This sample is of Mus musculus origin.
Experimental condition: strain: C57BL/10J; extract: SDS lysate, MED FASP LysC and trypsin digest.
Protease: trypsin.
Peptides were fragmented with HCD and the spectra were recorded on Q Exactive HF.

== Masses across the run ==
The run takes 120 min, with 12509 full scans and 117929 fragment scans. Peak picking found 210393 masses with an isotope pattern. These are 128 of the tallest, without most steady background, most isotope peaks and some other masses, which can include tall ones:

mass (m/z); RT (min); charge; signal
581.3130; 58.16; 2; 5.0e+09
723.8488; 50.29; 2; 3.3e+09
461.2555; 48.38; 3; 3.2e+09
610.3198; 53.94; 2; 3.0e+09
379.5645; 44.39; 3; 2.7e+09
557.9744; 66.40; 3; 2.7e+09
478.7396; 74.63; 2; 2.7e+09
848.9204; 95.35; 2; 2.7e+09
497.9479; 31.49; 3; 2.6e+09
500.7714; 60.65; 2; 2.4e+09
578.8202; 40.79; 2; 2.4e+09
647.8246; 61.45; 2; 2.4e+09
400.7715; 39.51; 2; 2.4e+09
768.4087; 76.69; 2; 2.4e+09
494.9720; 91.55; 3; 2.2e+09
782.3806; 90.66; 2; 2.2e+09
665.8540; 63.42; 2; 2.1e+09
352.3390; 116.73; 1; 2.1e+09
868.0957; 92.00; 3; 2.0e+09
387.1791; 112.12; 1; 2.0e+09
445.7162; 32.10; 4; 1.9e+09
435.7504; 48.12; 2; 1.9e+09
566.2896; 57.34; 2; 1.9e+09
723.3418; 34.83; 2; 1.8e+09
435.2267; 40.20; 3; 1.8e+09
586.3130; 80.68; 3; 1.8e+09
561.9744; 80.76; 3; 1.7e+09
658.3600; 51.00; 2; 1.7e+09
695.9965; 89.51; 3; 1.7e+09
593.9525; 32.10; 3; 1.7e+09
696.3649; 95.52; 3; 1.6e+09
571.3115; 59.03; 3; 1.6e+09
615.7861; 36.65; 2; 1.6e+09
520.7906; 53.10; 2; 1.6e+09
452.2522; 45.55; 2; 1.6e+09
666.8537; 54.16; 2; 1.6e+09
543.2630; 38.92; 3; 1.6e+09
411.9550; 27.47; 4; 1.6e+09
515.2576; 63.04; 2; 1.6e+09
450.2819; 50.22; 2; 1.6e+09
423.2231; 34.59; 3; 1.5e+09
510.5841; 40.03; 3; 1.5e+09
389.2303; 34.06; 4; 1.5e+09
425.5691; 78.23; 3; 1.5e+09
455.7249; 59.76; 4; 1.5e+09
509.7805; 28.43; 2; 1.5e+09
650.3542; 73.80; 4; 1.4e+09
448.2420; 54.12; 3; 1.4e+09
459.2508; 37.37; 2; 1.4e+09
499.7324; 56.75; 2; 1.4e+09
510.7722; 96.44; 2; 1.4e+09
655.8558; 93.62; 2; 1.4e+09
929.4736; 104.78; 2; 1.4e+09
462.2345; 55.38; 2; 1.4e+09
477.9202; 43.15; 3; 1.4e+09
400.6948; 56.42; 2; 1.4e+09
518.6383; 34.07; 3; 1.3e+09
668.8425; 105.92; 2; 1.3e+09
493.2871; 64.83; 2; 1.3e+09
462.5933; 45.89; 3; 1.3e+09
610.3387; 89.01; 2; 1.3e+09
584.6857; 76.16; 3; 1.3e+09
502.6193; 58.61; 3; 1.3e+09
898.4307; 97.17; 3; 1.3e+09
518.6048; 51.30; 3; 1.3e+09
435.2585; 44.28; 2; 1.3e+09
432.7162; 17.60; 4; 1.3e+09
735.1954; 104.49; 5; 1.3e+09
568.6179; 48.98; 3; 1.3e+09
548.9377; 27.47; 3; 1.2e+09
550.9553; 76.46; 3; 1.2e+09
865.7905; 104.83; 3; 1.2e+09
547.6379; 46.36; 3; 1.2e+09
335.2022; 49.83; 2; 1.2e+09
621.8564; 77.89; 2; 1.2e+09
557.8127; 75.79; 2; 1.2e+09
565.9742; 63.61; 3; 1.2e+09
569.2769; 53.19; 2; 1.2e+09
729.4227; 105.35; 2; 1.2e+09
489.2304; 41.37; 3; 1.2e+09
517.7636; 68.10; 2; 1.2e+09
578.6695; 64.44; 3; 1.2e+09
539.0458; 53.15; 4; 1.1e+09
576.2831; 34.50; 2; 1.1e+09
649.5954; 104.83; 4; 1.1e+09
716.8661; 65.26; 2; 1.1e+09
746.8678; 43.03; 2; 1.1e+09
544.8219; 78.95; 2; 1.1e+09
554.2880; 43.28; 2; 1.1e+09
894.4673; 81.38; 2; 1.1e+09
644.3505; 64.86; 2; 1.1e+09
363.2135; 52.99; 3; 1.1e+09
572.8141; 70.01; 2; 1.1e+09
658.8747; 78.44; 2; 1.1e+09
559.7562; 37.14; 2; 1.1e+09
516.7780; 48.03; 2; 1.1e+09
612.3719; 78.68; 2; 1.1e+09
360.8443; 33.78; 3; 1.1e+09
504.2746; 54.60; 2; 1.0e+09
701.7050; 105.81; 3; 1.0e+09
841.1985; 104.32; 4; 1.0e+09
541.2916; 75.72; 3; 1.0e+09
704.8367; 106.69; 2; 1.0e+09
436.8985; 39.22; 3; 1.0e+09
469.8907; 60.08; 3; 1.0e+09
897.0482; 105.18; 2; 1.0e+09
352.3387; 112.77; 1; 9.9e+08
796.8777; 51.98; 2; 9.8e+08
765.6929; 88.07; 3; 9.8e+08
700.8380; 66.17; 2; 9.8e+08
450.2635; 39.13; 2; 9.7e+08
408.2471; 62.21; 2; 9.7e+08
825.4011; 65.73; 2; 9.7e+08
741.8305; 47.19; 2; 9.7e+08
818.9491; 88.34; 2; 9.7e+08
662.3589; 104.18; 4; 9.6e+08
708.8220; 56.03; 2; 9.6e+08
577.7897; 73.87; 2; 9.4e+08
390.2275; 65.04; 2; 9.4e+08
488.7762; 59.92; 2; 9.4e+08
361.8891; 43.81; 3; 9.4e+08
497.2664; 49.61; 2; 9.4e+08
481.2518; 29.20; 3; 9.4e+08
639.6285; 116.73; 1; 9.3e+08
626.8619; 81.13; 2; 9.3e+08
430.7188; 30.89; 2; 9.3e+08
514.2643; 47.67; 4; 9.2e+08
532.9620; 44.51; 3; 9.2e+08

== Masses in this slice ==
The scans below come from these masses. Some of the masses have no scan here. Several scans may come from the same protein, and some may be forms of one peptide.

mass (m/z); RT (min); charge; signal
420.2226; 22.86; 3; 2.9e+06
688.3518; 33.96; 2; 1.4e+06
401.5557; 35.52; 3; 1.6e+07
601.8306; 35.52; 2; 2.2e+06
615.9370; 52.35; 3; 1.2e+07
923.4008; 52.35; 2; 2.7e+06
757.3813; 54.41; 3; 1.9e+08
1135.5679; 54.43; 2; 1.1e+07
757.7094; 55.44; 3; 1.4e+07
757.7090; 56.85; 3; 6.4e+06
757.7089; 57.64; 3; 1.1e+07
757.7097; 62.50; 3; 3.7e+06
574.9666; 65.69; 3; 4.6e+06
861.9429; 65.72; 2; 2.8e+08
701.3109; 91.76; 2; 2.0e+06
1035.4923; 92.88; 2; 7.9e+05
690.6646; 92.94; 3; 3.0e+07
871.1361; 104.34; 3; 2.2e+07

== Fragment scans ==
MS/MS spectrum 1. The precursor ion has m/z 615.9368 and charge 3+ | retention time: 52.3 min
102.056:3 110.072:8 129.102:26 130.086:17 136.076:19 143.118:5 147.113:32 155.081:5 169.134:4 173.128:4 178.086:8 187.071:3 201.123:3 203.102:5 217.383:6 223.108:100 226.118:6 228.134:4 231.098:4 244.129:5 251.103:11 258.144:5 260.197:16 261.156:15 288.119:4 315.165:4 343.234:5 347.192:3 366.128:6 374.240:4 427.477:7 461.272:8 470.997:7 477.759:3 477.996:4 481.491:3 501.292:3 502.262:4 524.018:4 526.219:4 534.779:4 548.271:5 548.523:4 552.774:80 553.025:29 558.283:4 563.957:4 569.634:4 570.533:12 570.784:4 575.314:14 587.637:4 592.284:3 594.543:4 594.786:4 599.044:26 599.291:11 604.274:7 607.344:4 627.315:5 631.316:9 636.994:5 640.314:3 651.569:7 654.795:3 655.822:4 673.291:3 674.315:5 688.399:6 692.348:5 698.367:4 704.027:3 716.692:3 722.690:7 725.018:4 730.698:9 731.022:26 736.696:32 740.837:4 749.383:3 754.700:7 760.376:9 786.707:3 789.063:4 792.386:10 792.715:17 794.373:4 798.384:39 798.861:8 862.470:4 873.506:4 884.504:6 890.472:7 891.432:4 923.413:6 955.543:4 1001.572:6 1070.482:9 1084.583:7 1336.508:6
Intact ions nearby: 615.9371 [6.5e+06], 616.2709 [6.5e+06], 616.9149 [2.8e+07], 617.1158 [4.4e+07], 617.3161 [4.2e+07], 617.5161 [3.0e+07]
Ions assigned:
m/z 102.06: imm(E)
m/z 110.07: imm(H)
m/z 129.10: y1-H2O
m/z 130.09: y1-NH3
m/z 136.08: imm(Y)
m/z 147.11: y1
m/z 223.11: a2
m/z 251.10: b2
m/z 260.20: y2
m/z 288.12: int(DAT)
m/z 366.13: b3
m/z 604.27: y10²⁺
m/z 654.80: y11²⁺
m/z 740.84: y13²⁺
m/z 794.37: y7
m/z 923.41: y8
m/z 1070.48: y9
Plausible peptides:
1. SYDATTHFETTCNDIK 0.99

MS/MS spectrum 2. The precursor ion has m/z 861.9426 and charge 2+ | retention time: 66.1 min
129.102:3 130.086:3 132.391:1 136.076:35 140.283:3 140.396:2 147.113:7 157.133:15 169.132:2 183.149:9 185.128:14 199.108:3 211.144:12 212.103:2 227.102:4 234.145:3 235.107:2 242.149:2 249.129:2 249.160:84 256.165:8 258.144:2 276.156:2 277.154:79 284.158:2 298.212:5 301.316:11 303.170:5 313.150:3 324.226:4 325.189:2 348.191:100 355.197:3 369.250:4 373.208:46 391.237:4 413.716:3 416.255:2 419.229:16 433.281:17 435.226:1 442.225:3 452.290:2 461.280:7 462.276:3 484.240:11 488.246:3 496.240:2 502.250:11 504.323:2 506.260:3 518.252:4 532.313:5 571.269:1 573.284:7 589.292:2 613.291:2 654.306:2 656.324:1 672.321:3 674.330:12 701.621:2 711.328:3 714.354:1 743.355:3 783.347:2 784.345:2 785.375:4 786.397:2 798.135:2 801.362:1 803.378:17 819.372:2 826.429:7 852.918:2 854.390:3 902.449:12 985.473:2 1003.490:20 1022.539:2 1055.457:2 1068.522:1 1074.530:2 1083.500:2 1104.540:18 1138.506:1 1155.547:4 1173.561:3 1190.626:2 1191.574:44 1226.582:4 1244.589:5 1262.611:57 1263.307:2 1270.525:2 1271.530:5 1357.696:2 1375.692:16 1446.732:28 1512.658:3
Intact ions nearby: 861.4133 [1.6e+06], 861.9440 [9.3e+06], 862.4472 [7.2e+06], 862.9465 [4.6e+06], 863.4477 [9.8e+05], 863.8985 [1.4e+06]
Ions assigned:
m/z 129.10: y1-H2O
m/z 130.09: y1-NH3
m/z 136.08: imm(Y)
m/z 147.11: y1
m/z 157.13: int(IA-CO)
m/z 185.13: int(IA)
m/z 199.11: int(EP-CO)
m/z 227.10: int(EP)
m/z 249.16: a2
m/z 256.17: int(AIA)
m/z 258.14: y2-H2O
m/z 276.16: y2
m/z 277.15: b2
m/z 298.21: int(IAI)
m/z 348.19: b3
m/z 355.20: y3-H2O
m/z 369.25: int(IAIA)
m/z 373.21: y3
m/z 433.28: a4
m/z 461.28: b4
m/z 484.24: y4-H2O
m/z 502.25: y4
m/z 532.31: b5
m/z 573.28: y5
m/z 656.32: y6-H2O
m/z 674.33: y6
m/z 785.38: y7-H2O
m/z 803.38: y7
m/z 902.45: y8
m/z 1003.49: y9
m/z 1104.54: y10
m/z 1173.56: y11-H2O
m/z 1191.57: y11
m/z 1244.59: y12-H2O
m/z 1262.61: y12
m/z 1357.70: y13-H2O
m/z 1375.69: y13
m/z 1446.73: y14
Plausible peptides:
1. YIAIASTTVETAEPEK 0.99

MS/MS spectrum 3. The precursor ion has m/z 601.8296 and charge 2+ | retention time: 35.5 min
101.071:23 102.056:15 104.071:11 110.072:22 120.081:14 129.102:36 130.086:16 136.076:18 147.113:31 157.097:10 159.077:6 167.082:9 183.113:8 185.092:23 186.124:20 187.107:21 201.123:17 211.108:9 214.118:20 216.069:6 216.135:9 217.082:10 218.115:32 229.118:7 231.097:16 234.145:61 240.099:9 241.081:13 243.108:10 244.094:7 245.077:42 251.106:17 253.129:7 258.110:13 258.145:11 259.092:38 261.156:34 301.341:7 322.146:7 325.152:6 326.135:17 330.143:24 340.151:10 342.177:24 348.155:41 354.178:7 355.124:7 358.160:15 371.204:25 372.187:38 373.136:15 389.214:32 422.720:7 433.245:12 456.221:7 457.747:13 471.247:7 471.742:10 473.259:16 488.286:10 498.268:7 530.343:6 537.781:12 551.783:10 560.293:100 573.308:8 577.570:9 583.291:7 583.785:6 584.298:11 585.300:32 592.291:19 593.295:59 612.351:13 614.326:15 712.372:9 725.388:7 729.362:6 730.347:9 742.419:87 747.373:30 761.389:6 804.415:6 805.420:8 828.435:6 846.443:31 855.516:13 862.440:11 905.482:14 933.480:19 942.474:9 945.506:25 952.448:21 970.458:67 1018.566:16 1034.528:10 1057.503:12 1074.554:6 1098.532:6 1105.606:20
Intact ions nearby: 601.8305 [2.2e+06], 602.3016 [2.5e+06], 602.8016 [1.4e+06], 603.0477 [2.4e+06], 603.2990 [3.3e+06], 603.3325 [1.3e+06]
Ions assigned:
m/z 101.07: imm(Q)
m/z 129.10: y1-H2O
m/z 130.09: y1-NH3
m/z 136.08: imm(Y)
m/z 147.11: y1
m/z 157.10: a2
m/z 167.08: b2-H2O
m/z 185.09: b2
m/z 258.15: y2-NH3
m/z 330.14: b3-H2O
m/z 348.16: b3
m/z 530.34: y4
m/z 725.39: y6-NH3
m/z 742.42: y6
m/z 1018.57: y8
m/z 1105.61: y9
Plausible peptides:
1. PSYIPDRVQK 0.99

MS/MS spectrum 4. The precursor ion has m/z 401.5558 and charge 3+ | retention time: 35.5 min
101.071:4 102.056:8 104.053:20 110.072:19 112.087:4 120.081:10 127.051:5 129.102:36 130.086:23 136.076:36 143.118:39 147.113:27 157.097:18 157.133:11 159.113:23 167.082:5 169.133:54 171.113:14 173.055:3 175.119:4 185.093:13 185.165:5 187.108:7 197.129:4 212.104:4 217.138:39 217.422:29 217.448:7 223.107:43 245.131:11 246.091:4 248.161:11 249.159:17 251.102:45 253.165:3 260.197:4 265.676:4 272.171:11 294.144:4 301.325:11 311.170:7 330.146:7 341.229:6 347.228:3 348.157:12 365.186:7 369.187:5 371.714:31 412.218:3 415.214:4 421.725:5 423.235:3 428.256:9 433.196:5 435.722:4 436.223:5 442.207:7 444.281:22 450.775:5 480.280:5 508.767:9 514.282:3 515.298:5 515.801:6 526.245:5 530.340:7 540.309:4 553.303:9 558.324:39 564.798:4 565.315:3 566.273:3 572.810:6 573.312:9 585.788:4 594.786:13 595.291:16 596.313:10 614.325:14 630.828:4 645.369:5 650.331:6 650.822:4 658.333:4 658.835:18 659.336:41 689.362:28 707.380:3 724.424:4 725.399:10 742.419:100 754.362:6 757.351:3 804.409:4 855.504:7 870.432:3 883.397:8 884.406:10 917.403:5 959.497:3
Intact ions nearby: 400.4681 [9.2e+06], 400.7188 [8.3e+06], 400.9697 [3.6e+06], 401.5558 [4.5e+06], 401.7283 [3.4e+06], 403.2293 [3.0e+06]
The same neutral mass as scan 3, in a different charge state and at about the same time. Shared peaks include scan 3's b2, b3, y1, y4 and y6.
Ions assigned:
m/z 101.07: imm(Q)
m/z 112.09: imm(R-NH3)
m/z 129.10: y1-H2O
m/z 130.09: y1-NH3
m/z 136.08: imm(Y)
m/z 147.11: y1
m/z 157.10: a2
m/z 167.08: b2-H2O
m/z 185.09: b2
m/z 265.68: y4²⁺
m/z 330.15: b3-H2O
m/z 348.16: b3
m/z 369.19: int(PDR)
m/z 371.71: y6²⁺
m/z 415.21: b7²⁺
m/z 428.26: y7²⁺
m/z 530.34: y4
m/z 553.30: y9²⁺
m/z 596.31: int(PDRVQ)
m/z 645.37: y5
m/z 725.40: y6-NH3
m/z 742.42: y6
m/z 855.50: y7
Plausible peptides:
1. PSYIPDRVQK 0.99

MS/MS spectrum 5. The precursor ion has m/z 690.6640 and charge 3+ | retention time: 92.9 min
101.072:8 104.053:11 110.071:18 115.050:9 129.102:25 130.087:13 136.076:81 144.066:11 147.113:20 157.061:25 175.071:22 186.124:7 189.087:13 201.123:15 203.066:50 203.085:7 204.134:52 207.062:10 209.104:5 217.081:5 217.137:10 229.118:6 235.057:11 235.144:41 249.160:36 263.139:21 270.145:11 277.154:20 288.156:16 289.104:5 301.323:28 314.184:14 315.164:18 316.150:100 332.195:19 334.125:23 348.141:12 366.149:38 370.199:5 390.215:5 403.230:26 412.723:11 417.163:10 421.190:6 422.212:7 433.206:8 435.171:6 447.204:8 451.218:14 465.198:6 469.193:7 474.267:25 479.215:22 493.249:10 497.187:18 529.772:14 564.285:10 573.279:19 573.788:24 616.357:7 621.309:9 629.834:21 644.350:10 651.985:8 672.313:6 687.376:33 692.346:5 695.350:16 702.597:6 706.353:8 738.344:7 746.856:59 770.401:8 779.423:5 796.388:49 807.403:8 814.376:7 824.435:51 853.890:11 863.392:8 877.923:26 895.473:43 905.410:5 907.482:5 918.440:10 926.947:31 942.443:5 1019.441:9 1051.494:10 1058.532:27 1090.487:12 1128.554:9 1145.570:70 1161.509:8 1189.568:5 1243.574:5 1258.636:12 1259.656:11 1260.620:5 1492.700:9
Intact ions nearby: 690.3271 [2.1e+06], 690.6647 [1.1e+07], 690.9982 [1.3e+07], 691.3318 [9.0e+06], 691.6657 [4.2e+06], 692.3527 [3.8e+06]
Ions assigned:
m/z 101.07: imm(Q)
m/z 104.05: imm(M)
m/z 110.07: imm(H)
m/z 129.10: y1-H2O
m/z 130.09: y1-NH3
m/z 136.08: imm(Y)
m/z 147.11: y1
m/z 175.07: a2
m/z 186.12: y2-H2O
m/z 201.12: int(IS)
m/z 203.07: b2
m/z 203.09: int(VC)
m/z 204.13: y2
m/z 207.06: int(CM-CO)
m/z 209.10: int(AH)
m/z 229.12: int(DI)
m/z 235.06: int(CM)
m/z 235.14: int(YV-CO)
m/z 249.16: int(IY-CO)
m/z 263.14: int(YV)
m/z 277.15: int(IY)
m/z 288.16: a3
m/z 314.18: y3-H2O
m/z 315.16: y3-NH3
m/z 316.15: b3
m/z 332.20: y3
m/z 334.13: int(VCM)
m/z 348.14: int(CMI)
m/z 366.15: int(YVC)
m/z 403.23: y4
m/z 412.72: y8²⁺
m/z 422.21: int(AHNV)
m/z 435.17: int(CMIS)
m/z 451.22: a4
m/z 474.27: y5
m/z 479.22: b4
m/z 497.19: int(YVCM)
m/z 529.77: y10²⁺
m/z 564.29: y11-H2O²⁺
m/z 629.83: y12²⁺
m/z 687.38: y7
m/z 695.35: y13²⁺
m/z 738.34: y14-NH3²⁺
m/z 746.86: y14²⁺
m/z 796.39: y15²⁺
m/z 807.40: y8-NH3
m/z 824.44: y8
m/z 877.92: y16²⁺
m/z 895.47: y9
m/z 1058.53: y10
m/z 1128.55: y11-NH3
m/z 1145.57: y11
m/z 1492.70: y14
Plausible peptides:
1. SDIYVCMISYAHNVAAQGK 0.99

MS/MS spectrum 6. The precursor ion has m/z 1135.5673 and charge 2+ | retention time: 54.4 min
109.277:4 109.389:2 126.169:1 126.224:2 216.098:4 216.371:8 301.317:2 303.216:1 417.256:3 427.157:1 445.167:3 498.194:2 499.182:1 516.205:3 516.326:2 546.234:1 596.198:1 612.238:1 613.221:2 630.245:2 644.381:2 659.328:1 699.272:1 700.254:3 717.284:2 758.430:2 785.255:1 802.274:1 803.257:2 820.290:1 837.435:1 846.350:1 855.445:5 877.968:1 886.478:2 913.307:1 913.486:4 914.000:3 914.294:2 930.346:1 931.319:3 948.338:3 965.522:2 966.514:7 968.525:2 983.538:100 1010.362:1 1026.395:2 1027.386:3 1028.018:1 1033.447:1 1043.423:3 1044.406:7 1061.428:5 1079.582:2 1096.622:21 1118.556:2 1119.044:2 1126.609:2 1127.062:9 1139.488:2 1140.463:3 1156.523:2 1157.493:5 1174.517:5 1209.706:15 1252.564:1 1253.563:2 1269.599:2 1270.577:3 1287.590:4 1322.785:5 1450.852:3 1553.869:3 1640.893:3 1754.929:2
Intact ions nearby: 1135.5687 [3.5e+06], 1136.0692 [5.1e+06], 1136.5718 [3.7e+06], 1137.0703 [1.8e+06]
Ions assigned:
m/z 216.10: b2
m/z 303.22: y2
m/z 417.26: y3
m/z 427.16: b4-H2O
m/z 445.17: b4
m/z 498.19: b5-H2O
m/z 499.18: b5-NH3
m/z 516.21: b5
m/z 516.33: y4
m/z 612.24: b6-H2O
m/z 613.22: b6-NH3
m/z 630.25: b6
m/z 644.38: y5
m/z 699.27: b7-H2O
m/z 700.25: b7-NH3
m/z 717.28: b7
m/z 758.43: y6
m/z 802.27: b8-H2O
m/z 803.26: b8-NH3
m/z 820.29: b8
m/z 877.97: y15²⁺
m/z 886.48: y7
m/z 913.49: y16²⁺
m/z 930.35: b9-H2O
m/z 931.32: b9-NH3
m/z 948.34: b9
m/z 966.51: y8-NH3
m/z 983.54: y8
m/z 1028.02: y18²⁺
m/z 1043.42: b10-H2O
m/z 1044.41: b10-NH3
m/z 1061.43: b10
m/z 1079.58: y9-NH3
m/z 1096.62: y9
m/z 1127.06: precursor-NH3²⁺
m/z 1157.49: b11-NH3
m/z 1174.52: b11
m/z 1209.71: y10
m/z 1269.60: b12-H2O
m/z 1270.58: b12-NH3
m/z 1287.59: b12
m/z 1322.79: y11
m/z 1450.85: y12
m/z 1553.87: y13
m/z 1640.89: y14
m/z 1754.93: y15
Plausible peptides:
1. NTNDANSCQIIIPQNQVNRK 0.99

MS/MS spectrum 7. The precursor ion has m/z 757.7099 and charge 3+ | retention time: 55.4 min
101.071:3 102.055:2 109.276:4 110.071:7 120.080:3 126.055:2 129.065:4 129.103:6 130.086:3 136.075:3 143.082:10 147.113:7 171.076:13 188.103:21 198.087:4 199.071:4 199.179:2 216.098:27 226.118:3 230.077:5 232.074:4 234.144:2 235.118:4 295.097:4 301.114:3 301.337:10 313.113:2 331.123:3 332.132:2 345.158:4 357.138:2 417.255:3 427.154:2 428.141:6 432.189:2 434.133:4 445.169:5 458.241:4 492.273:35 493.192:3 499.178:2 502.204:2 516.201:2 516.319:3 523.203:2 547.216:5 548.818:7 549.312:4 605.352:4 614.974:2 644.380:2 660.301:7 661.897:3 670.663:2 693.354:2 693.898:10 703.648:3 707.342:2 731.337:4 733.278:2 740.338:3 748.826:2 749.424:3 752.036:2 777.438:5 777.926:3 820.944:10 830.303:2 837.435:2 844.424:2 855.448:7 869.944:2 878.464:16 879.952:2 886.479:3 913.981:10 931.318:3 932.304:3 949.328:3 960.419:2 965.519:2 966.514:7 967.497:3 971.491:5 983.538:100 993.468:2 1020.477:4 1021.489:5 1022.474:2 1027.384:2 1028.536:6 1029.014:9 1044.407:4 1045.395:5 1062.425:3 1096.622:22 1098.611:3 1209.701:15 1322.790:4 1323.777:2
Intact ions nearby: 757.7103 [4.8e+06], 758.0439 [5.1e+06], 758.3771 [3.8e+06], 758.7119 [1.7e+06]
Relative to scan 6, this peptide measures about 0.99 Da heavier. Recurring here: scan 6's y3, y4, y5, y7, y8, y9, y10 and y11. Shifted by that mass, divided by the ion's charge: scan 6's b9 to 949.33, b10 to 1062.43, y15²⁺ to 878.46, y16²⁺ to 913.98.
Ions assigned:
m/z 101.07: imm(Q)
m/z 129.10: y1-H2O
m/z 130.09: y1-NH3
m/z 147.11: y1
m/z 188.10: a2
m/z 198.09: b2-H2O
m/z 199.07: b2-NH3
m/z 216.10: b2
m/z 226.12: int(PQ)
m/z 230.08: int(ND)
m/z 232.07: int(CQ)
m/z 301.11: int(NDA)
m/z 313.11: b3-NH3
m/z 331.12: int(TND)
m/z 345.16: int(CQI)
m/z 417.26: y3
m/z 427.15: b4-H2O
m/z 428.14: b4-NH3
m/z 432.19: int(SCQI)
m/z 434.13: int(N[Deamidated]SCQ)
m/z 445.17: b4
m/z 458.24: int(CQII)
m/z 492.27: y8²⁺
m/z 499.18: b5-NH3
m/z 516.20: b5
m/z 516.32: y4
m/z 548.82: y9²⁺
m/z 605.35: y10²⁺
m/z 644.38: y5
m/z 661.90: y11²⁺
m/z 752.04: precursor-NH3³⁺
m/z 777.44: y13²⁺
m/z 820.94: y14²⁺
m/z 869.94: y15-NH3²⁺
m/z 878.46: y15²⁺
m/z 886.48: y7
m/z 913.98: y16²⁺
m/z 931.32: b9-H2O
m/z 932.30: b9-NH3
m/z 949.33: b9
m/z 966.51: y8-NH3
m/z 971.49: y17²⁺
m/z 983.54: y8
m/z 1028.54: y18²⁺
m/z 1044.41: b10-H2O
m/z 1045.40: b10-NH3
m/z 1062.43: b10
m/z 1096.62: y9
m/z 1209.70: y10
m/z 1322.79: y11
Plausible peptides:
1. NTNDAN[Deamidated]SCQIIIPQNQVNRK 0.95

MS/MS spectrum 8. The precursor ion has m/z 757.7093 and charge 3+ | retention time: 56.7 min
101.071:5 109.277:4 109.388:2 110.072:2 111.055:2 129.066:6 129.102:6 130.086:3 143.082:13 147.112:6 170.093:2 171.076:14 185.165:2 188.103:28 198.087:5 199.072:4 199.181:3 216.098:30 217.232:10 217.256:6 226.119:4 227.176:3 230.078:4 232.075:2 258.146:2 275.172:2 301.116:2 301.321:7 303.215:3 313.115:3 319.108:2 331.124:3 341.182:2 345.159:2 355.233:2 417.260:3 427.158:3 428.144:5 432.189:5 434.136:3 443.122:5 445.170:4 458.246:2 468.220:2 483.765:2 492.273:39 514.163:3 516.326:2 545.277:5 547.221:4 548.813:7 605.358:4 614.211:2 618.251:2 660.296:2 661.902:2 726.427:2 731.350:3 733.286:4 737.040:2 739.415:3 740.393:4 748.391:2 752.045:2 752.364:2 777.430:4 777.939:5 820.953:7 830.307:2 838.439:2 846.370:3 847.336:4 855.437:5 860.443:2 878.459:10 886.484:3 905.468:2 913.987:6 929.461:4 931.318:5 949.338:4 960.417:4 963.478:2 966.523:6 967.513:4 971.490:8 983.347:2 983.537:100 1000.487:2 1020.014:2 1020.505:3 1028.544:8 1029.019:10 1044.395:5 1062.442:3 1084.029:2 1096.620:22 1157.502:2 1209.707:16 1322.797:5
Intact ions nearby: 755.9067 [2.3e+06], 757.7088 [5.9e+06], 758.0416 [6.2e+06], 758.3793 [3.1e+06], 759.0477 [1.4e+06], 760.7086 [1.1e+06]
The same precursor as scan 7. Recurring here: scan 7's y10²⁺, y11, y11²⁺, y13²⁺, y14²⁺, y15²⁺, y16²⁺ and y17²⁺.
Ions assigned:
m/z 101.07: imm(Q)
m/z 129.10: y1-H2O
m/z 130.09: y1-NH3
m/z 147.11: y1
m/z 188.10: a2
m/z 198.09: b2-H2O
m/z 199.07: b2-NH3
m/z 199.18: int(II-CO)
m/z 216.10: b2
m/z 226.12: int(PQ)
m/z 227.18: int(II)
m/z 230.08: int(ND)
m/z 232.08: int(CQ)
m/z 301.12: int(NDA)
m/z 303.22: y2
m/z 313.12: b3-NH3
m/z 319.11: int(SCQ)
m/z 331.12: int(TND)
m/z 345.16: int(CQI)
m/z 355.23: int(QII)
m/z 417.26: y3
m/z 427.16: b4-H2O
m/z 428.14: b4-NH3
m/z 432.19: int(SCQI)
m/z 434.14: int(N[Deamidated]SCQ)
m/z 445.17: b4
m/z 458.25: int(CQII)
m/z 468.22: int(PQNQ)
m/z 483.77: y8-NH3²⁺
m/z 492.27: y8²⁺
m/z 516.33: y4
m/z 548.81: y9²⁺
m/z 605.36: y10²⁺
m/z 614.21: b6-NH3
m/z 661.90: y11²⁺
m/z 752.05: precursor-NH3³⁺
m/z 777.43: y13²⁺
m/z 820.95: y14²⁺
m/z 878.46: y15²⁺
m/z 886.48: y7
m/z 905.47: y16-NH3²⁺
m/z 913.99: y16²⁺
m/z 931.32: b9-H2O
m/z 949.34: b9
m/z 966.52: y8-NH3
m/z 971.49: y17²⁺
m/z 983.54: y8
m/z 1020.01: y18-NH3²⁺
m/z 1044.40: b10-H2O
m/z 1096.62: y9
m/z 1157.50: b11-H2O
m/z 1209.71: y10
m/z 1322.80: y11
Plausible peptides:
1. NTNDAN[Deamidated]SCQIIIPQNQVNRK 0.98

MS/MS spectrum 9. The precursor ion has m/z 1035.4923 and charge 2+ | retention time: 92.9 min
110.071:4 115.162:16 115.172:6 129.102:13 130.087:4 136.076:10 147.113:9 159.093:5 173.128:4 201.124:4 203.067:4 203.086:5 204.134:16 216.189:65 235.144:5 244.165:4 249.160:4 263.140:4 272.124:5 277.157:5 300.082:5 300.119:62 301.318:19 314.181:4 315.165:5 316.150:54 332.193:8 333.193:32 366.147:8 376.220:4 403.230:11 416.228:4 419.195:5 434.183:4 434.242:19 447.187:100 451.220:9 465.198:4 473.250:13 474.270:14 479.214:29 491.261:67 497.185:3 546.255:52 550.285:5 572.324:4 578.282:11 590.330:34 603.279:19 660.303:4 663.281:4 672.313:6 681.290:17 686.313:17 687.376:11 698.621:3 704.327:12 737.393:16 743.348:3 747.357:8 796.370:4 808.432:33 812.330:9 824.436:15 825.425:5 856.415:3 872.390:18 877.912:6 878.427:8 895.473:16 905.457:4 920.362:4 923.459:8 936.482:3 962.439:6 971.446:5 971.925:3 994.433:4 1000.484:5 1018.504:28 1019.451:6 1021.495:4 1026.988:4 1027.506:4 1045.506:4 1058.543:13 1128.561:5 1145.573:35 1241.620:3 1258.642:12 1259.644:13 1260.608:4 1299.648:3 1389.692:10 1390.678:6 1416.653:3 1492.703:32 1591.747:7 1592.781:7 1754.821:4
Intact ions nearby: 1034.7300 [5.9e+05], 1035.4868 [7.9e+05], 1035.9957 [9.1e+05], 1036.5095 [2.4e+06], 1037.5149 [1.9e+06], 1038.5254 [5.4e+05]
The same neutral mass as scan 5, at another charge and at about the same time. The peaks in common include scan 5's y5, y7, y8, y9, y10, y11, y14 and y16²⁺.
Ions assigned:
m/z 110.07: imm(H)
m/z 129.10: y1-H2O
m/z 130.09: y1-NH3
m/z 136.08: imm(Y)
m/z 147.11: y1
m/z 203.07: b2
m/z 204.13: y2
m/z 314.18: y3-H2O
m/z 315.17: y3-NH3
m/z 316.15: b3
m/z 332.19: y3
m/z 366.15: int(YVC)
m/z 376.22: int(IYV)
m/z 403.23: y4
m/z 451.22: a4
m/z 474.27: y5
m/z 479.21: b4
m/z 497.19: int(YVCM)
m/z 550.29: a5
m/z 578.28: b5
m/z 663.28: b6-H2O
m/z 681.29: b6
m/z 687.38: y7
m/z 812.33: b7
m/z 824.44: y8
m/z 877.91: y16²⁺
m/z 895.47: y9
m/z 962.44: b18²⁺
m/z 994.43: b9-H2O
m/z 1026.99: precursor-NH3²⁺
m/z 1058.54: y10
m/z 1145.57: y11
m/z 1241.62: y12-NH3
m/z 1258.64: y12
m/z 1259.64: y12+i
m/z 1389.69: y13
m/z 1492.70: y14
m/z 1754.82: y16
Plausible peptides:
1. SDIYVCMISYAHNVAAQGK 0.99

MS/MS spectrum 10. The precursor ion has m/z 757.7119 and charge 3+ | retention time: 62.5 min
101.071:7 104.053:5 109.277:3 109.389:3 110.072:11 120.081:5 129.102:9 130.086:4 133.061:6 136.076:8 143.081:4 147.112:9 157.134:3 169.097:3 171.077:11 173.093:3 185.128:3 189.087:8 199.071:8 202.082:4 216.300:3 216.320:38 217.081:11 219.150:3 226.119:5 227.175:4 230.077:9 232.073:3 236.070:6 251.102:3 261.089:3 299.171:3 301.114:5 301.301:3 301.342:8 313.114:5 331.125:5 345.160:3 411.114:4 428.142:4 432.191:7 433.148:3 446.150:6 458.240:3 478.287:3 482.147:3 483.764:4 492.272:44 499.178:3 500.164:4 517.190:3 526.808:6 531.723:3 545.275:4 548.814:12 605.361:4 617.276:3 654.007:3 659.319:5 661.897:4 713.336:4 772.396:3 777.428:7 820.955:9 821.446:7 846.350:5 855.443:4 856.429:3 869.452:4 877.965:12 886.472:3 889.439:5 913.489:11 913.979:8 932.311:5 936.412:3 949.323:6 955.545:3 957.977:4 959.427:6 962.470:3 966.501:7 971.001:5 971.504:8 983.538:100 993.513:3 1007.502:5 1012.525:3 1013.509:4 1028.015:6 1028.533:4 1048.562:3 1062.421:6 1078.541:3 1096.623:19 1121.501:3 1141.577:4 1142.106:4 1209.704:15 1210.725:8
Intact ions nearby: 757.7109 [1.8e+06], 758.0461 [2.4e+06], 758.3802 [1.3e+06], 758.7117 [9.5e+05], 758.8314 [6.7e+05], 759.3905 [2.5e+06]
The same precursor as scan 7, but 7 min later. A modification may sit on another residue here, which would move the fragments between the two sites. The peaks in common include that scan's y8²⁺, y9, y9²⁺, y10, y10²⁺, y11²⁺, y13²⁺ and y14²⁺.
Ions assigned:
m/z 101.07: imm(Q)
m/z 129.10: y1-H2O
m/z 130.09: y1-NH3
m/z 147.11: y1
m/z 189.09: a2
m/z 199.07: b2-H2O
m/z 202.08: int(NS)
m/z 217.08: b2
m/z 226.12: int(PQ)
m/z 227.18: int(II)
m/z 230.08: int(ND)
m/z 232.07: int(CQ)
m/z 301.11: int(NDA)
m/z 313.11: b3-H2O
m/z 331.13: b3
m/z 345.16: int(CQI)
m/z 428.14: b4-H2O
m/z 432.19: int(SCQI)
m/z 433.15: int(NSCQ)
m/z 446.15: b4
m/z 458.24: int(CQII)
m/z 483.76: y8-NH3²⁺
m/z 492.27: y8²⁺
m/z 499.18: b5-H2O
m/z 500.16: b5-NH3
m/z 517.19: b5
m/z 548.81: y9²⁺
m/z 605.36: y10²⁺
m/z 661.90: y11²⁺
m/z 777.43: y13²⁺
m/z 820.96: y14²⁺
m/z 869.45: y7-NH3
m/z 877.97: y15²⁺
m/z 886.47: y7
m/z 913.49: y16²⁺
m/z 932.31: b9-NH3
m/z 949.32: b9
m/z 966.50: y8-NH3
m/z 971.00: y17²⁺
m/z 971.50: y17²⁺+i
m/z 983.54: y8
m/z 1028.02: y18²⁺
m/z 1062.42: b10
m/z 1078.54: y19²⁺
m/z 1096.62: y9
m/z 1209.70: y10
Plausible peptides:
1. N[Deamidated]TNDANSCQIIIPQNQVNRK 0.98

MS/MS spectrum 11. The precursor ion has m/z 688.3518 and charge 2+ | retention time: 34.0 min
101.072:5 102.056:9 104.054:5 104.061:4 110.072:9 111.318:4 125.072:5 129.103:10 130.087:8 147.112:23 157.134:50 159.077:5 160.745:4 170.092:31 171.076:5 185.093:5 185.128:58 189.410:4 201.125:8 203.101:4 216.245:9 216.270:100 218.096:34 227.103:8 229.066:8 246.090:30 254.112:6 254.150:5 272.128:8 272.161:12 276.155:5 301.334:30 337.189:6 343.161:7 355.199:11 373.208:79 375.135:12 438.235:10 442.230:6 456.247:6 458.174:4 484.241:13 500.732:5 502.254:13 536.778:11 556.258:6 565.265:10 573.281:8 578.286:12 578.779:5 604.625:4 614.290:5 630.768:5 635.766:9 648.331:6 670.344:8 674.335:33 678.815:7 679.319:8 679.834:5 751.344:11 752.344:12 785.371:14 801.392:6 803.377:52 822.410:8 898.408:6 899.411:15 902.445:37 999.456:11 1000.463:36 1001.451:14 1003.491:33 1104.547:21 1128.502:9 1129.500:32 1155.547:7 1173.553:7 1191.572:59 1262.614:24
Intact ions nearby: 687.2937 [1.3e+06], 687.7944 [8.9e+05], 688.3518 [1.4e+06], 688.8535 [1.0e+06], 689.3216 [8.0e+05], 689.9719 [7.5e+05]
Against scan 2, this peptide measures about 347.18 Da lighter. Recurring here: that scan's y2, y4, y6, y7, y8, y10, y11 and y12. Shifted by that mass: that scan's b5 to 185.13 (b2 here).
Ions assigned:
m/z 102.06: imm(E)
m/z 129.10: y1-H2O
m/z 130.09: y1-NH3
m/z 147.11: y1
m/z 157.13: a2
m/z 159.08: int(AS)
m/z 185.09: int(TT-H2O)
m/z 185.13: b2
m/z 201.13: int(TV)
m/z 203.10: int(TT)
m/z 227.10: int(EP)
m/z 254.15: b3-H2O
m/z 272.16: b3
m/z 276.16: y2
m/z 355.20: b4-H2O
m/z 373.21: b4
m/z 456.25: b5-H2O
m/z 484.24: y4-H2O
m/z 502.25: y4
m/z 556.26: y5-NH3
m/z 674.34: y6
m/z 679.83: precursor-NH3²⁺
m/z 785.37: y7-H2O
m/z 803.38: y7
m/z 902.45: y8
m/z 1003.49: b10
m/z 1104.55: y10
m/z 1173.55: y11-H2O
m/z 1191.57: y11
m/z 1262.61: y12
Plausible peptides:
1. IASTTVETAEPEK 0.99

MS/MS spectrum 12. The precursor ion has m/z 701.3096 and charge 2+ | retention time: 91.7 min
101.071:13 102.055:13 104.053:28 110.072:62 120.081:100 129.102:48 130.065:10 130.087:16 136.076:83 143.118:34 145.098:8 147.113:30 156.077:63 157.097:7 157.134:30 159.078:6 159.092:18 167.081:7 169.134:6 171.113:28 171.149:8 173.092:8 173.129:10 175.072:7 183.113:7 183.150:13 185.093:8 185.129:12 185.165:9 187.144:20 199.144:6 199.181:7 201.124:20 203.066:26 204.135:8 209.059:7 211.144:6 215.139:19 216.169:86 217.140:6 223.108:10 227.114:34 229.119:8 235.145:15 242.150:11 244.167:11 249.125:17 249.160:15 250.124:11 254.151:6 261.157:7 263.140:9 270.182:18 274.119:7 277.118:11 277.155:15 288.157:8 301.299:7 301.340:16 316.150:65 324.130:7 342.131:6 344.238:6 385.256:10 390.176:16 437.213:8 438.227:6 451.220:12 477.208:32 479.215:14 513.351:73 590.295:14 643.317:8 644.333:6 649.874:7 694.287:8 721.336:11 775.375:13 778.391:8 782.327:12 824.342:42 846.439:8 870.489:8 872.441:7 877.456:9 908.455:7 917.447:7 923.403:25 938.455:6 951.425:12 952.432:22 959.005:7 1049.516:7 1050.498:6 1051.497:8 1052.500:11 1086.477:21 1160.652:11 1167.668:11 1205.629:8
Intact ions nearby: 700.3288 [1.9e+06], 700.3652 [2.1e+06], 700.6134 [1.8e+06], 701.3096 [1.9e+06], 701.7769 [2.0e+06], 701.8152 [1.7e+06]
Relative to scan 9, the neutral mass is about 668.37 Da lighter. Shared peaks include scan 9's b2, b3 and b4. Shifted by that mass: scan 9's y9 to 227.11 (y2 here), y10 to 390.18 (y3 here), y11 to 477.21 (y4 here), y13 to 721.34 (y6 here), y14 to 824.34 (y7 here).
Ions assigned:
m/z 104.05: imm(M)
m/z 110.07: imm(H)
m/z 136.08: imm(Y)
m/z 156.08: y1
m/z 175.07: a2
m/z 203.07: b2
m/z 227.11: y2
m/z 288.16: a3
m/z 316.15: b3
m/z 390.18: y3
m/z 451.22: a4
m/z 477.21: y4
m/z 479.22: b4
m/z 590.30: y5
m/z 721.34: y6
m/z 824.34: y7
m/z 923.40: y8
m/z 1086.48: y9
Plausible peptides:
1. SDIYVCMISYAH 0.99

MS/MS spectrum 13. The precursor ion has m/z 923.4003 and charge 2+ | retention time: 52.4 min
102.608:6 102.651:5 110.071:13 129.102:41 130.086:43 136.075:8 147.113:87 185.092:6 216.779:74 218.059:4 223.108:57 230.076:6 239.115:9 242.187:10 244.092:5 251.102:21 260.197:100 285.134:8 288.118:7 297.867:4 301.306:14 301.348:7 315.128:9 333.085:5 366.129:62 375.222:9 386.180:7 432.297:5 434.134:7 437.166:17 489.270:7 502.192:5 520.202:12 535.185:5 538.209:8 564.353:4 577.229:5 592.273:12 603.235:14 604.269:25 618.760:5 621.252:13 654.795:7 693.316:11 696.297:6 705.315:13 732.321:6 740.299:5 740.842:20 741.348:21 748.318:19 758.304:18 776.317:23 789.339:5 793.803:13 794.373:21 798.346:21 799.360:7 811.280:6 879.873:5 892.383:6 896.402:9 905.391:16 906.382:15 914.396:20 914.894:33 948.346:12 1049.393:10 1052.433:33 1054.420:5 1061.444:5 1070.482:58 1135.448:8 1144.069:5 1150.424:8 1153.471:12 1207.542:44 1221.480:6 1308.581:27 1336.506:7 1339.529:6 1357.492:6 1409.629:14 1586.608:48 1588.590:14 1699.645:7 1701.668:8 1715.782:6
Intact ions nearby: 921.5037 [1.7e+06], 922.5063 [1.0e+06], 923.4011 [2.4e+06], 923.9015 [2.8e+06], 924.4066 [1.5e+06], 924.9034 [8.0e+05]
The same neutral mass as scan 1, at another charge and at about the same time. Shared peaks include that scan's b3, y1, y2, y7, y9, y10²⁺, y11²⁺ and y13²⁺.
Ions assigned:
m/z 110.07: imm(H)
m/z 129.10: y1-H2O
m/z 130.09: y1-NH3
m/z 136.08: imm(Y)
m/z 147.11: y1
m/z 218.06: int(CN)
m/z 223.11: a2
m/z 230.08: int(ND)
m/z 239.12: int(TH)
m/z 242.19: y2-H2O
m/z 251.10: b2
m/z 260.20: y2
m/z 285.13: int(HF)
m/z 288.12: int(DAT)
m/z 333.09: int(CND)
m/z 366.13: b3
m/z 375.22: y3
m/z 386.18: int(THF)
m/z 434.13: int(TCND)
m/z 437.17: b4
m/z 489.27: y4
m/z 520.20: b5-H2O
m/z 538.21: b5
m/z 592.27: y5
m/z 604.27: y10²⁺
m/z 618.76: b11-H2O²⁺
m/z 621.25: b6-H2O
m/z 654.80: y11²⁺
m/z 693.32: y6
m/z 705.32: y12²⁺
m/z 732.32: y13-NH3²⁺
m/z 740.84: y13²⁺
m/z 741.35: y13²⁺+i
m/z 748.32: a7
m/z 758.30: b7-H2O
m/z 776.32: b7
m/z 789.34: y14-H2O²⁺
m/z 793.80: b14²⁺
m/z 794.37: y7
m/z 798.35: y14²⁺
m/z 879.87: y15²⁺
m/z 905.39: b8-H2O
m/z 906.38: y8-NH3
m/z 914.40: precursor-H2O²⁺
m/z 914.89: precursor-NH3²⁺
m/z 1052.43: b9
m/z 1070.48: y9
m/z 1135.45: b10-H2O
m/z 1153.47: b10
m/z 1207.54: y10
m/z 1308.58: y11
m/z 1339.53: b12-H2O
m/z 1409.63: y12
m/z 1586.61: b14
Plausible peptides:
1. SYDATTHFETTCNDIK 0.99

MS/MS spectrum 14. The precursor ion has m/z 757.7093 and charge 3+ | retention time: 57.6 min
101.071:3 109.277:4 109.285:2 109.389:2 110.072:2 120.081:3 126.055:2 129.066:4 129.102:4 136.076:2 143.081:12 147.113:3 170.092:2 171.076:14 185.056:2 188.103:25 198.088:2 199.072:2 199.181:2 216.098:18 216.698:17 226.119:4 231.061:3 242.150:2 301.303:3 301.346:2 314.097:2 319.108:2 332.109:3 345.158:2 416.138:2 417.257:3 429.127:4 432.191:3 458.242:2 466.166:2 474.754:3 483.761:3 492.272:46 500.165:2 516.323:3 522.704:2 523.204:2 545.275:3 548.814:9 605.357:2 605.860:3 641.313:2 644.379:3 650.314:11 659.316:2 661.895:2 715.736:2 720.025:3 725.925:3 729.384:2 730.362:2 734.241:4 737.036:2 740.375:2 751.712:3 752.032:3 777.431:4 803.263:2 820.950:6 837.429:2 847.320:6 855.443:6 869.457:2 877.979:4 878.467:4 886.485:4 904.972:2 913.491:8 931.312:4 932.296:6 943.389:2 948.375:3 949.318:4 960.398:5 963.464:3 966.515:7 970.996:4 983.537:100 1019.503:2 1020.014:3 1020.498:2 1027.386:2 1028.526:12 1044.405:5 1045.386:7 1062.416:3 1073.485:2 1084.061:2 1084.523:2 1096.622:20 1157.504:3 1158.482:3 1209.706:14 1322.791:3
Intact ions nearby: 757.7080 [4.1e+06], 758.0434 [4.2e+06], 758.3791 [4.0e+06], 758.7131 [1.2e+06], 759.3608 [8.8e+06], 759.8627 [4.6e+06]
Same precursor as scan 8. A modification may sit on another residue here, which would move the fragments between the two sites. Recurring here: scan 8's y9, y9²⁺, y10, y10²⁺, y11, y11²⁺, y13²⁺ and y14²⁺.
Ions assigned:
m/z 101.07: imm(Q)
m/z 129.10: y1-H2O
m/z 147.11: y1
m/z 188.10: a2
m/z 198.09: b2-H2O
m/z 199.07: b2-NH3
m/z 216.10: b2
m/z 226.12: int(PQ)
m/z 231.06: int(N[Deamidated]D)
m/z 242.15: int(QI)
m/z 314.10: b3-NH3
m/z 319.11: int(SCQ)
m/z 332.11: int(TN[Deamidated]D)
m/z 345.16: int(CQI)
m/z 416.14: int(N[Deamidated]DAN)
m/z 417.26: y3
m/z 429.13: b4-NH3
m/z 432.19: int(SCQI)
m/z 458.24: int(CQII)
m/z 483.76: y8-NH3²⁺
m/z 492.27: y8²⁺
m/z 500.17: b5-NH3
m/z 516.32: y4
m/z 548.81: y9²⁺
m/z 605.36: y10²⁺
m/z 605.86: y10²⁺+i
m/z 644.38: y5
m/z 661.90: y11²⁺
m/z 725.93: y12²⁺
m/z 751.71: precursor-H2O³⁺
m/z 752.03: precursor-NH3³⁺
m/z 777.43: y13²⁺
m/z 803.26: b8-H2O
m/z 820.95: y14²⁺
m/z 869.46: y7-NH3
m/z 877.98: y15²⁺
m/z 886.49: y7
m/z 904.97: y16-NH3²⁺
m/z 913.49: y16²⁺
m/z 966.52: y8-NH3
m/z 971.00: y17²⁺
m/z 983.54: y8
m/z 1019.50: y18-H2O²⁺
m/z 1020.01: y18-H2O²⁺+i
m/z 1044.41: b10-H2O
m/z 1045.39: b10-NH3
m/z 1062.42: b10
m/z 1096.62: y9
m/z 1158.48: b11-NH3
m/z 1209.71: y10
m/z 1322.79: y11
Plausible peptides:
1. NTN[Deamidated]DANSCQIIIPQNQVNRK 0.99

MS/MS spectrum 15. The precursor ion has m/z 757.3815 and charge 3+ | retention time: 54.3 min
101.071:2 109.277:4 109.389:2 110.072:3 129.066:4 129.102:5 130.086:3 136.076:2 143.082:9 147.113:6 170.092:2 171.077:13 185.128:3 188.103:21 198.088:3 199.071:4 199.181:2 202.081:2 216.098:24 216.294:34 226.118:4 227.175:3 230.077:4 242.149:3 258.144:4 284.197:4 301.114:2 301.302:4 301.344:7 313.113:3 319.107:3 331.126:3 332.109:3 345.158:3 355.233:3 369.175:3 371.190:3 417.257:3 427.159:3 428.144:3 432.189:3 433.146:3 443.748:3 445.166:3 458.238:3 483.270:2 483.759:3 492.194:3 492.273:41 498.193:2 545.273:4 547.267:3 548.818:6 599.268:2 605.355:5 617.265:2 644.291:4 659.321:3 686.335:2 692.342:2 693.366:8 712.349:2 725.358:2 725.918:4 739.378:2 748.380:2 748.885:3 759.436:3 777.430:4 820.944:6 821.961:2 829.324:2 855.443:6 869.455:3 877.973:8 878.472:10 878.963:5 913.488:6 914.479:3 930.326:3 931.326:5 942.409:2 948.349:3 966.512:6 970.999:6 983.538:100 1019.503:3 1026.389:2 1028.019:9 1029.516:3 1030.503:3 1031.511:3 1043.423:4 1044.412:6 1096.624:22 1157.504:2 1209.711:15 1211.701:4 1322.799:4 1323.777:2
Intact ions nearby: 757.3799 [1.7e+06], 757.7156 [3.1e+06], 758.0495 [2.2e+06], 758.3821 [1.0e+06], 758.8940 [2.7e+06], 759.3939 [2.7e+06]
Same neutral mass as scan 6, at another charge and at about the same time. Shared peaks include that scan's y3, y8, y9, y10, y11, y15²⁺, y16²⁺ and y18²⁺.
Ions assigned:
m/z 101.07: imm(Q)
m/z 129.10: y1-H2O
m/z 130.09: y1-NH3
m/z 147.11: y1
m/z 188.10: a2
m/z 198.09: b2-H2O
m/z 199.07: b2-NH3
m/z 199.18: int(II-CO)
m/z 202.08: int(NS)
m/z 216.10: b2
m/z 226.12: int(PQ)
m/z 227.18: int(II)
m/z 230.08: int(ND)
m/z 242.15: int(QI)
m/z 301.11: int(NDA)
m/z 313.11: b3-NH3
m/z 319.11: int(SCQ)
m/z 331.13: int(TND)
m/z 345.16: int(CQI)
m/z 355.23: int(QII)
m/z 417.26: y3
m/z 427.16: b4-H2O
m/z 428.14: b4-NH3
m/z 432.19: int(SCQI)
m/z 443.75: y7²⁺
m/z 445.17: b4
m/z 483.76: y8-NH3²⁺
m/z 492.27: y8²⁺
m/z 498.19: b5-H2O
m/z 548.82: y9²⁺
m/z 605.36: y10²⁺
m/z 725.92: y12²⁺
m/z 777.43: y13²⁺
m/z 820.94: y14²⁺
m/z 869.46: y7-NH3
m/z 877.97: y15²⁺
m/z 878.47: y15²⁺+i
m/z 913.49: y16²⁺
m/z 930.33: b9-H2O
m/z 931.33: b9-NH3
m/z 948.35: b9
m/z 966.51: y8-NH3
m/z 971.00: y17²⁺
m/z 983.54: y8
m/z 1019.50: y18-NH3²⁺
m/z 1028.02: y18²⁺
m/z 1043.42: b10-H2O
m/z 1044.41: b10-NH3
m/z 1096.62: y9
m/z 1157.50: b11-NH3
m/z 1209.71: y10
m/z 1322.80: y11
Plausible peptides:
1. NTNDANSCQIIIPQNQVNRK 0.99

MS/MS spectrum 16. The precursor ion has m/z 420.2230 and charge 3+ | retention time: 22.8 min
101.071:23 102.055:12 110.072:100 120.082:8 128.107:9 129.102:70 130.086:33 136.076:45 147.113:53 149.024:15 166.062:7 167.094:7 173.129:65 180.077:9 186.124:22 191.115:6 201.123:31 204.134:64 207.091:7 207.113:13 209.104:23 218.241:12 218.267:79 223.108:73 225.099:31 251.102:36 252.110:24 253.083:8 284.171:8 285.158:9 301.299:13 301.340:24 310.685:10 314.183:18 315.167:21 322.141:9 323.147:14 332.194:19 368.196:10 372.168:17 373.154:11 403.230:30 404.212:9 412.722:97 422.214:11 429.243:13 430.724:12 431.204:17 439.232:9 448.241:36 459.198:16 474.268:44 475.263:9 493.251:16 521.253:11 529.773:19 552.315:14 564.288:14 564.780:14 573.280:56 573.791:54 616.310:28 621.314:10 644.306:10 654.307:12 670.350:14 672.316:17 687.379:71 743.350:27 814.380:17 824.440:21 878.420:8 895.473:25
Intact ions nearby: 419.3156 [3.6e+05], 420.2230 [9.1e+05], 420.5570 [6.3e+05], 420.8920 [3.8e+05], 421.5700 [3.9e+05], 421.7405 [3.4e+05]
Relative to scan 9, the neutral mass is about 811.32 Da lighter. The peaks in common include that scan's y1, y2, y3, y4, y5, y7, y8 and y9.
Ions assigned:
m/z 101.07: imm(Q)
m/z 110.07: imm(H)
m/z 129.10: y1-H2O
m/z 130.09: y1-NH3
m/z 136.08: imm(Y)
m/z 147.11: y1
m/z 173.13: a2
m/z 186.12: y2-H2O
m/z 201.12: b2
m/z 204.13: y2
m/z 209.10: int(AH)
m/z 223.11: int(SY-CO)
m/z 251.10: int(SY)
m/z 252.11: int(HN)
m/z 285.16: int(NVA)
m/z 314.18: y3-H2O
m/z 315.17: y3-NH3
m/z 322.14: int(SYA)
m/z 323.15: int(AHN)
m/z 332.19: y3
m/z 372.17: int(YAH)
m/z 403.23: y4
m/z 404.21: y8-NH3²⁺
m/z 412.72: y8²⁺
m/z 422.21: int(AHNV)
m/z 448.24: y9²⁺
m/z 459.20: int(SYAH)
m/z 474.27: y5
m/z 529.77: y10²⁺
m/z 564.29: y11-H2O²⁺
m/z 564.78: y11-NH3²⁺
m/z 670.35: y7-NH3
m/z 687.38: y7
m/z 824.44: y8
m/z 895.47: y9
Plausible peptides:
1. ISYAHNVAAQGK 0.99

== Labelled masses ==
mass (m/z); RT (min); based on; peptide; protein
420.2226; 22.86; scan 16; ISYAHNVAAQGK; Gdi1
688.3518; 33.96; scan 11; IASTTVETAEPEK; Gdi1
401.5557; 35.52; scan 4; PSYIPDRVQK; Gdi1
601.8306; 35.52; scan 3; PSYIPDRVQK; Gdi1
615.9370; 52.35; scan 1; SYDATTHFETTCNDIK; Gdi1
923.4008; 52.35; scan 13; SYDATTHFETTCNDIK; Gdi1
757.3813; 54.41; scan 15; NTNDANSCQIIIPQNQVNRK; Gdi1 (or a close relative)
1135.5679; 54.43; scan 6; NTNDANSCQIIIPQNQVNRK; Gdi1 (or a close relative)
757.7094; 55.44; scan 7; NTNDAN[Deamidated]SCQIIIPQNQVNRK; Gdi1 (or a close relative)
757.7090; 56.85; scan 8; NTNDAN[Deamidated]SCQIIIPQNQVNRK; Gdi1 (or a close relative)
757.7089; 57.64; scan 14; NTN[Deamidated]DANSCQIIIPQNQVNRK; Gdi1 (or a close relative)
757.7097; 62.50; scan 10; N[Deamidated]TNDANSCQIIIPQNQVNRK; Gdi1 (or a close relative)
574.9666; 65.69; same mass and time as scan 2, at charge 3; YIAIASTTVETAEPEK; Gdi1
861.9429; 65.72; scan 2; YIAIASTTVETAEPEK; Gdi1
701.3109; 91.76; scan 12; SDIYVCMISYAH; Gdi1
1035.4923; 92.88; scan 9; SDIYVCMISYAHNVAAQGK; Gdi1
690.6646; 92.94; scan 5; SDIYVCMISYAHNVAAQGK; Gdi1
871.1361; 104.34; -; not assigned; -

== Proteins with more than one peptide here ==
- Scans 1, 2, 3, 4, 5, 6, 7, 8, 9, 10, 11, 12, 13, 14, 15 and 16: 8 peptides of Rab GDP dissociation inhibitor alpha (Gdi1, P50396). These scans cover residues 284-293, 310-364 and 403-418 of its 447 residues. 1 of the peptides could also come from a close relative.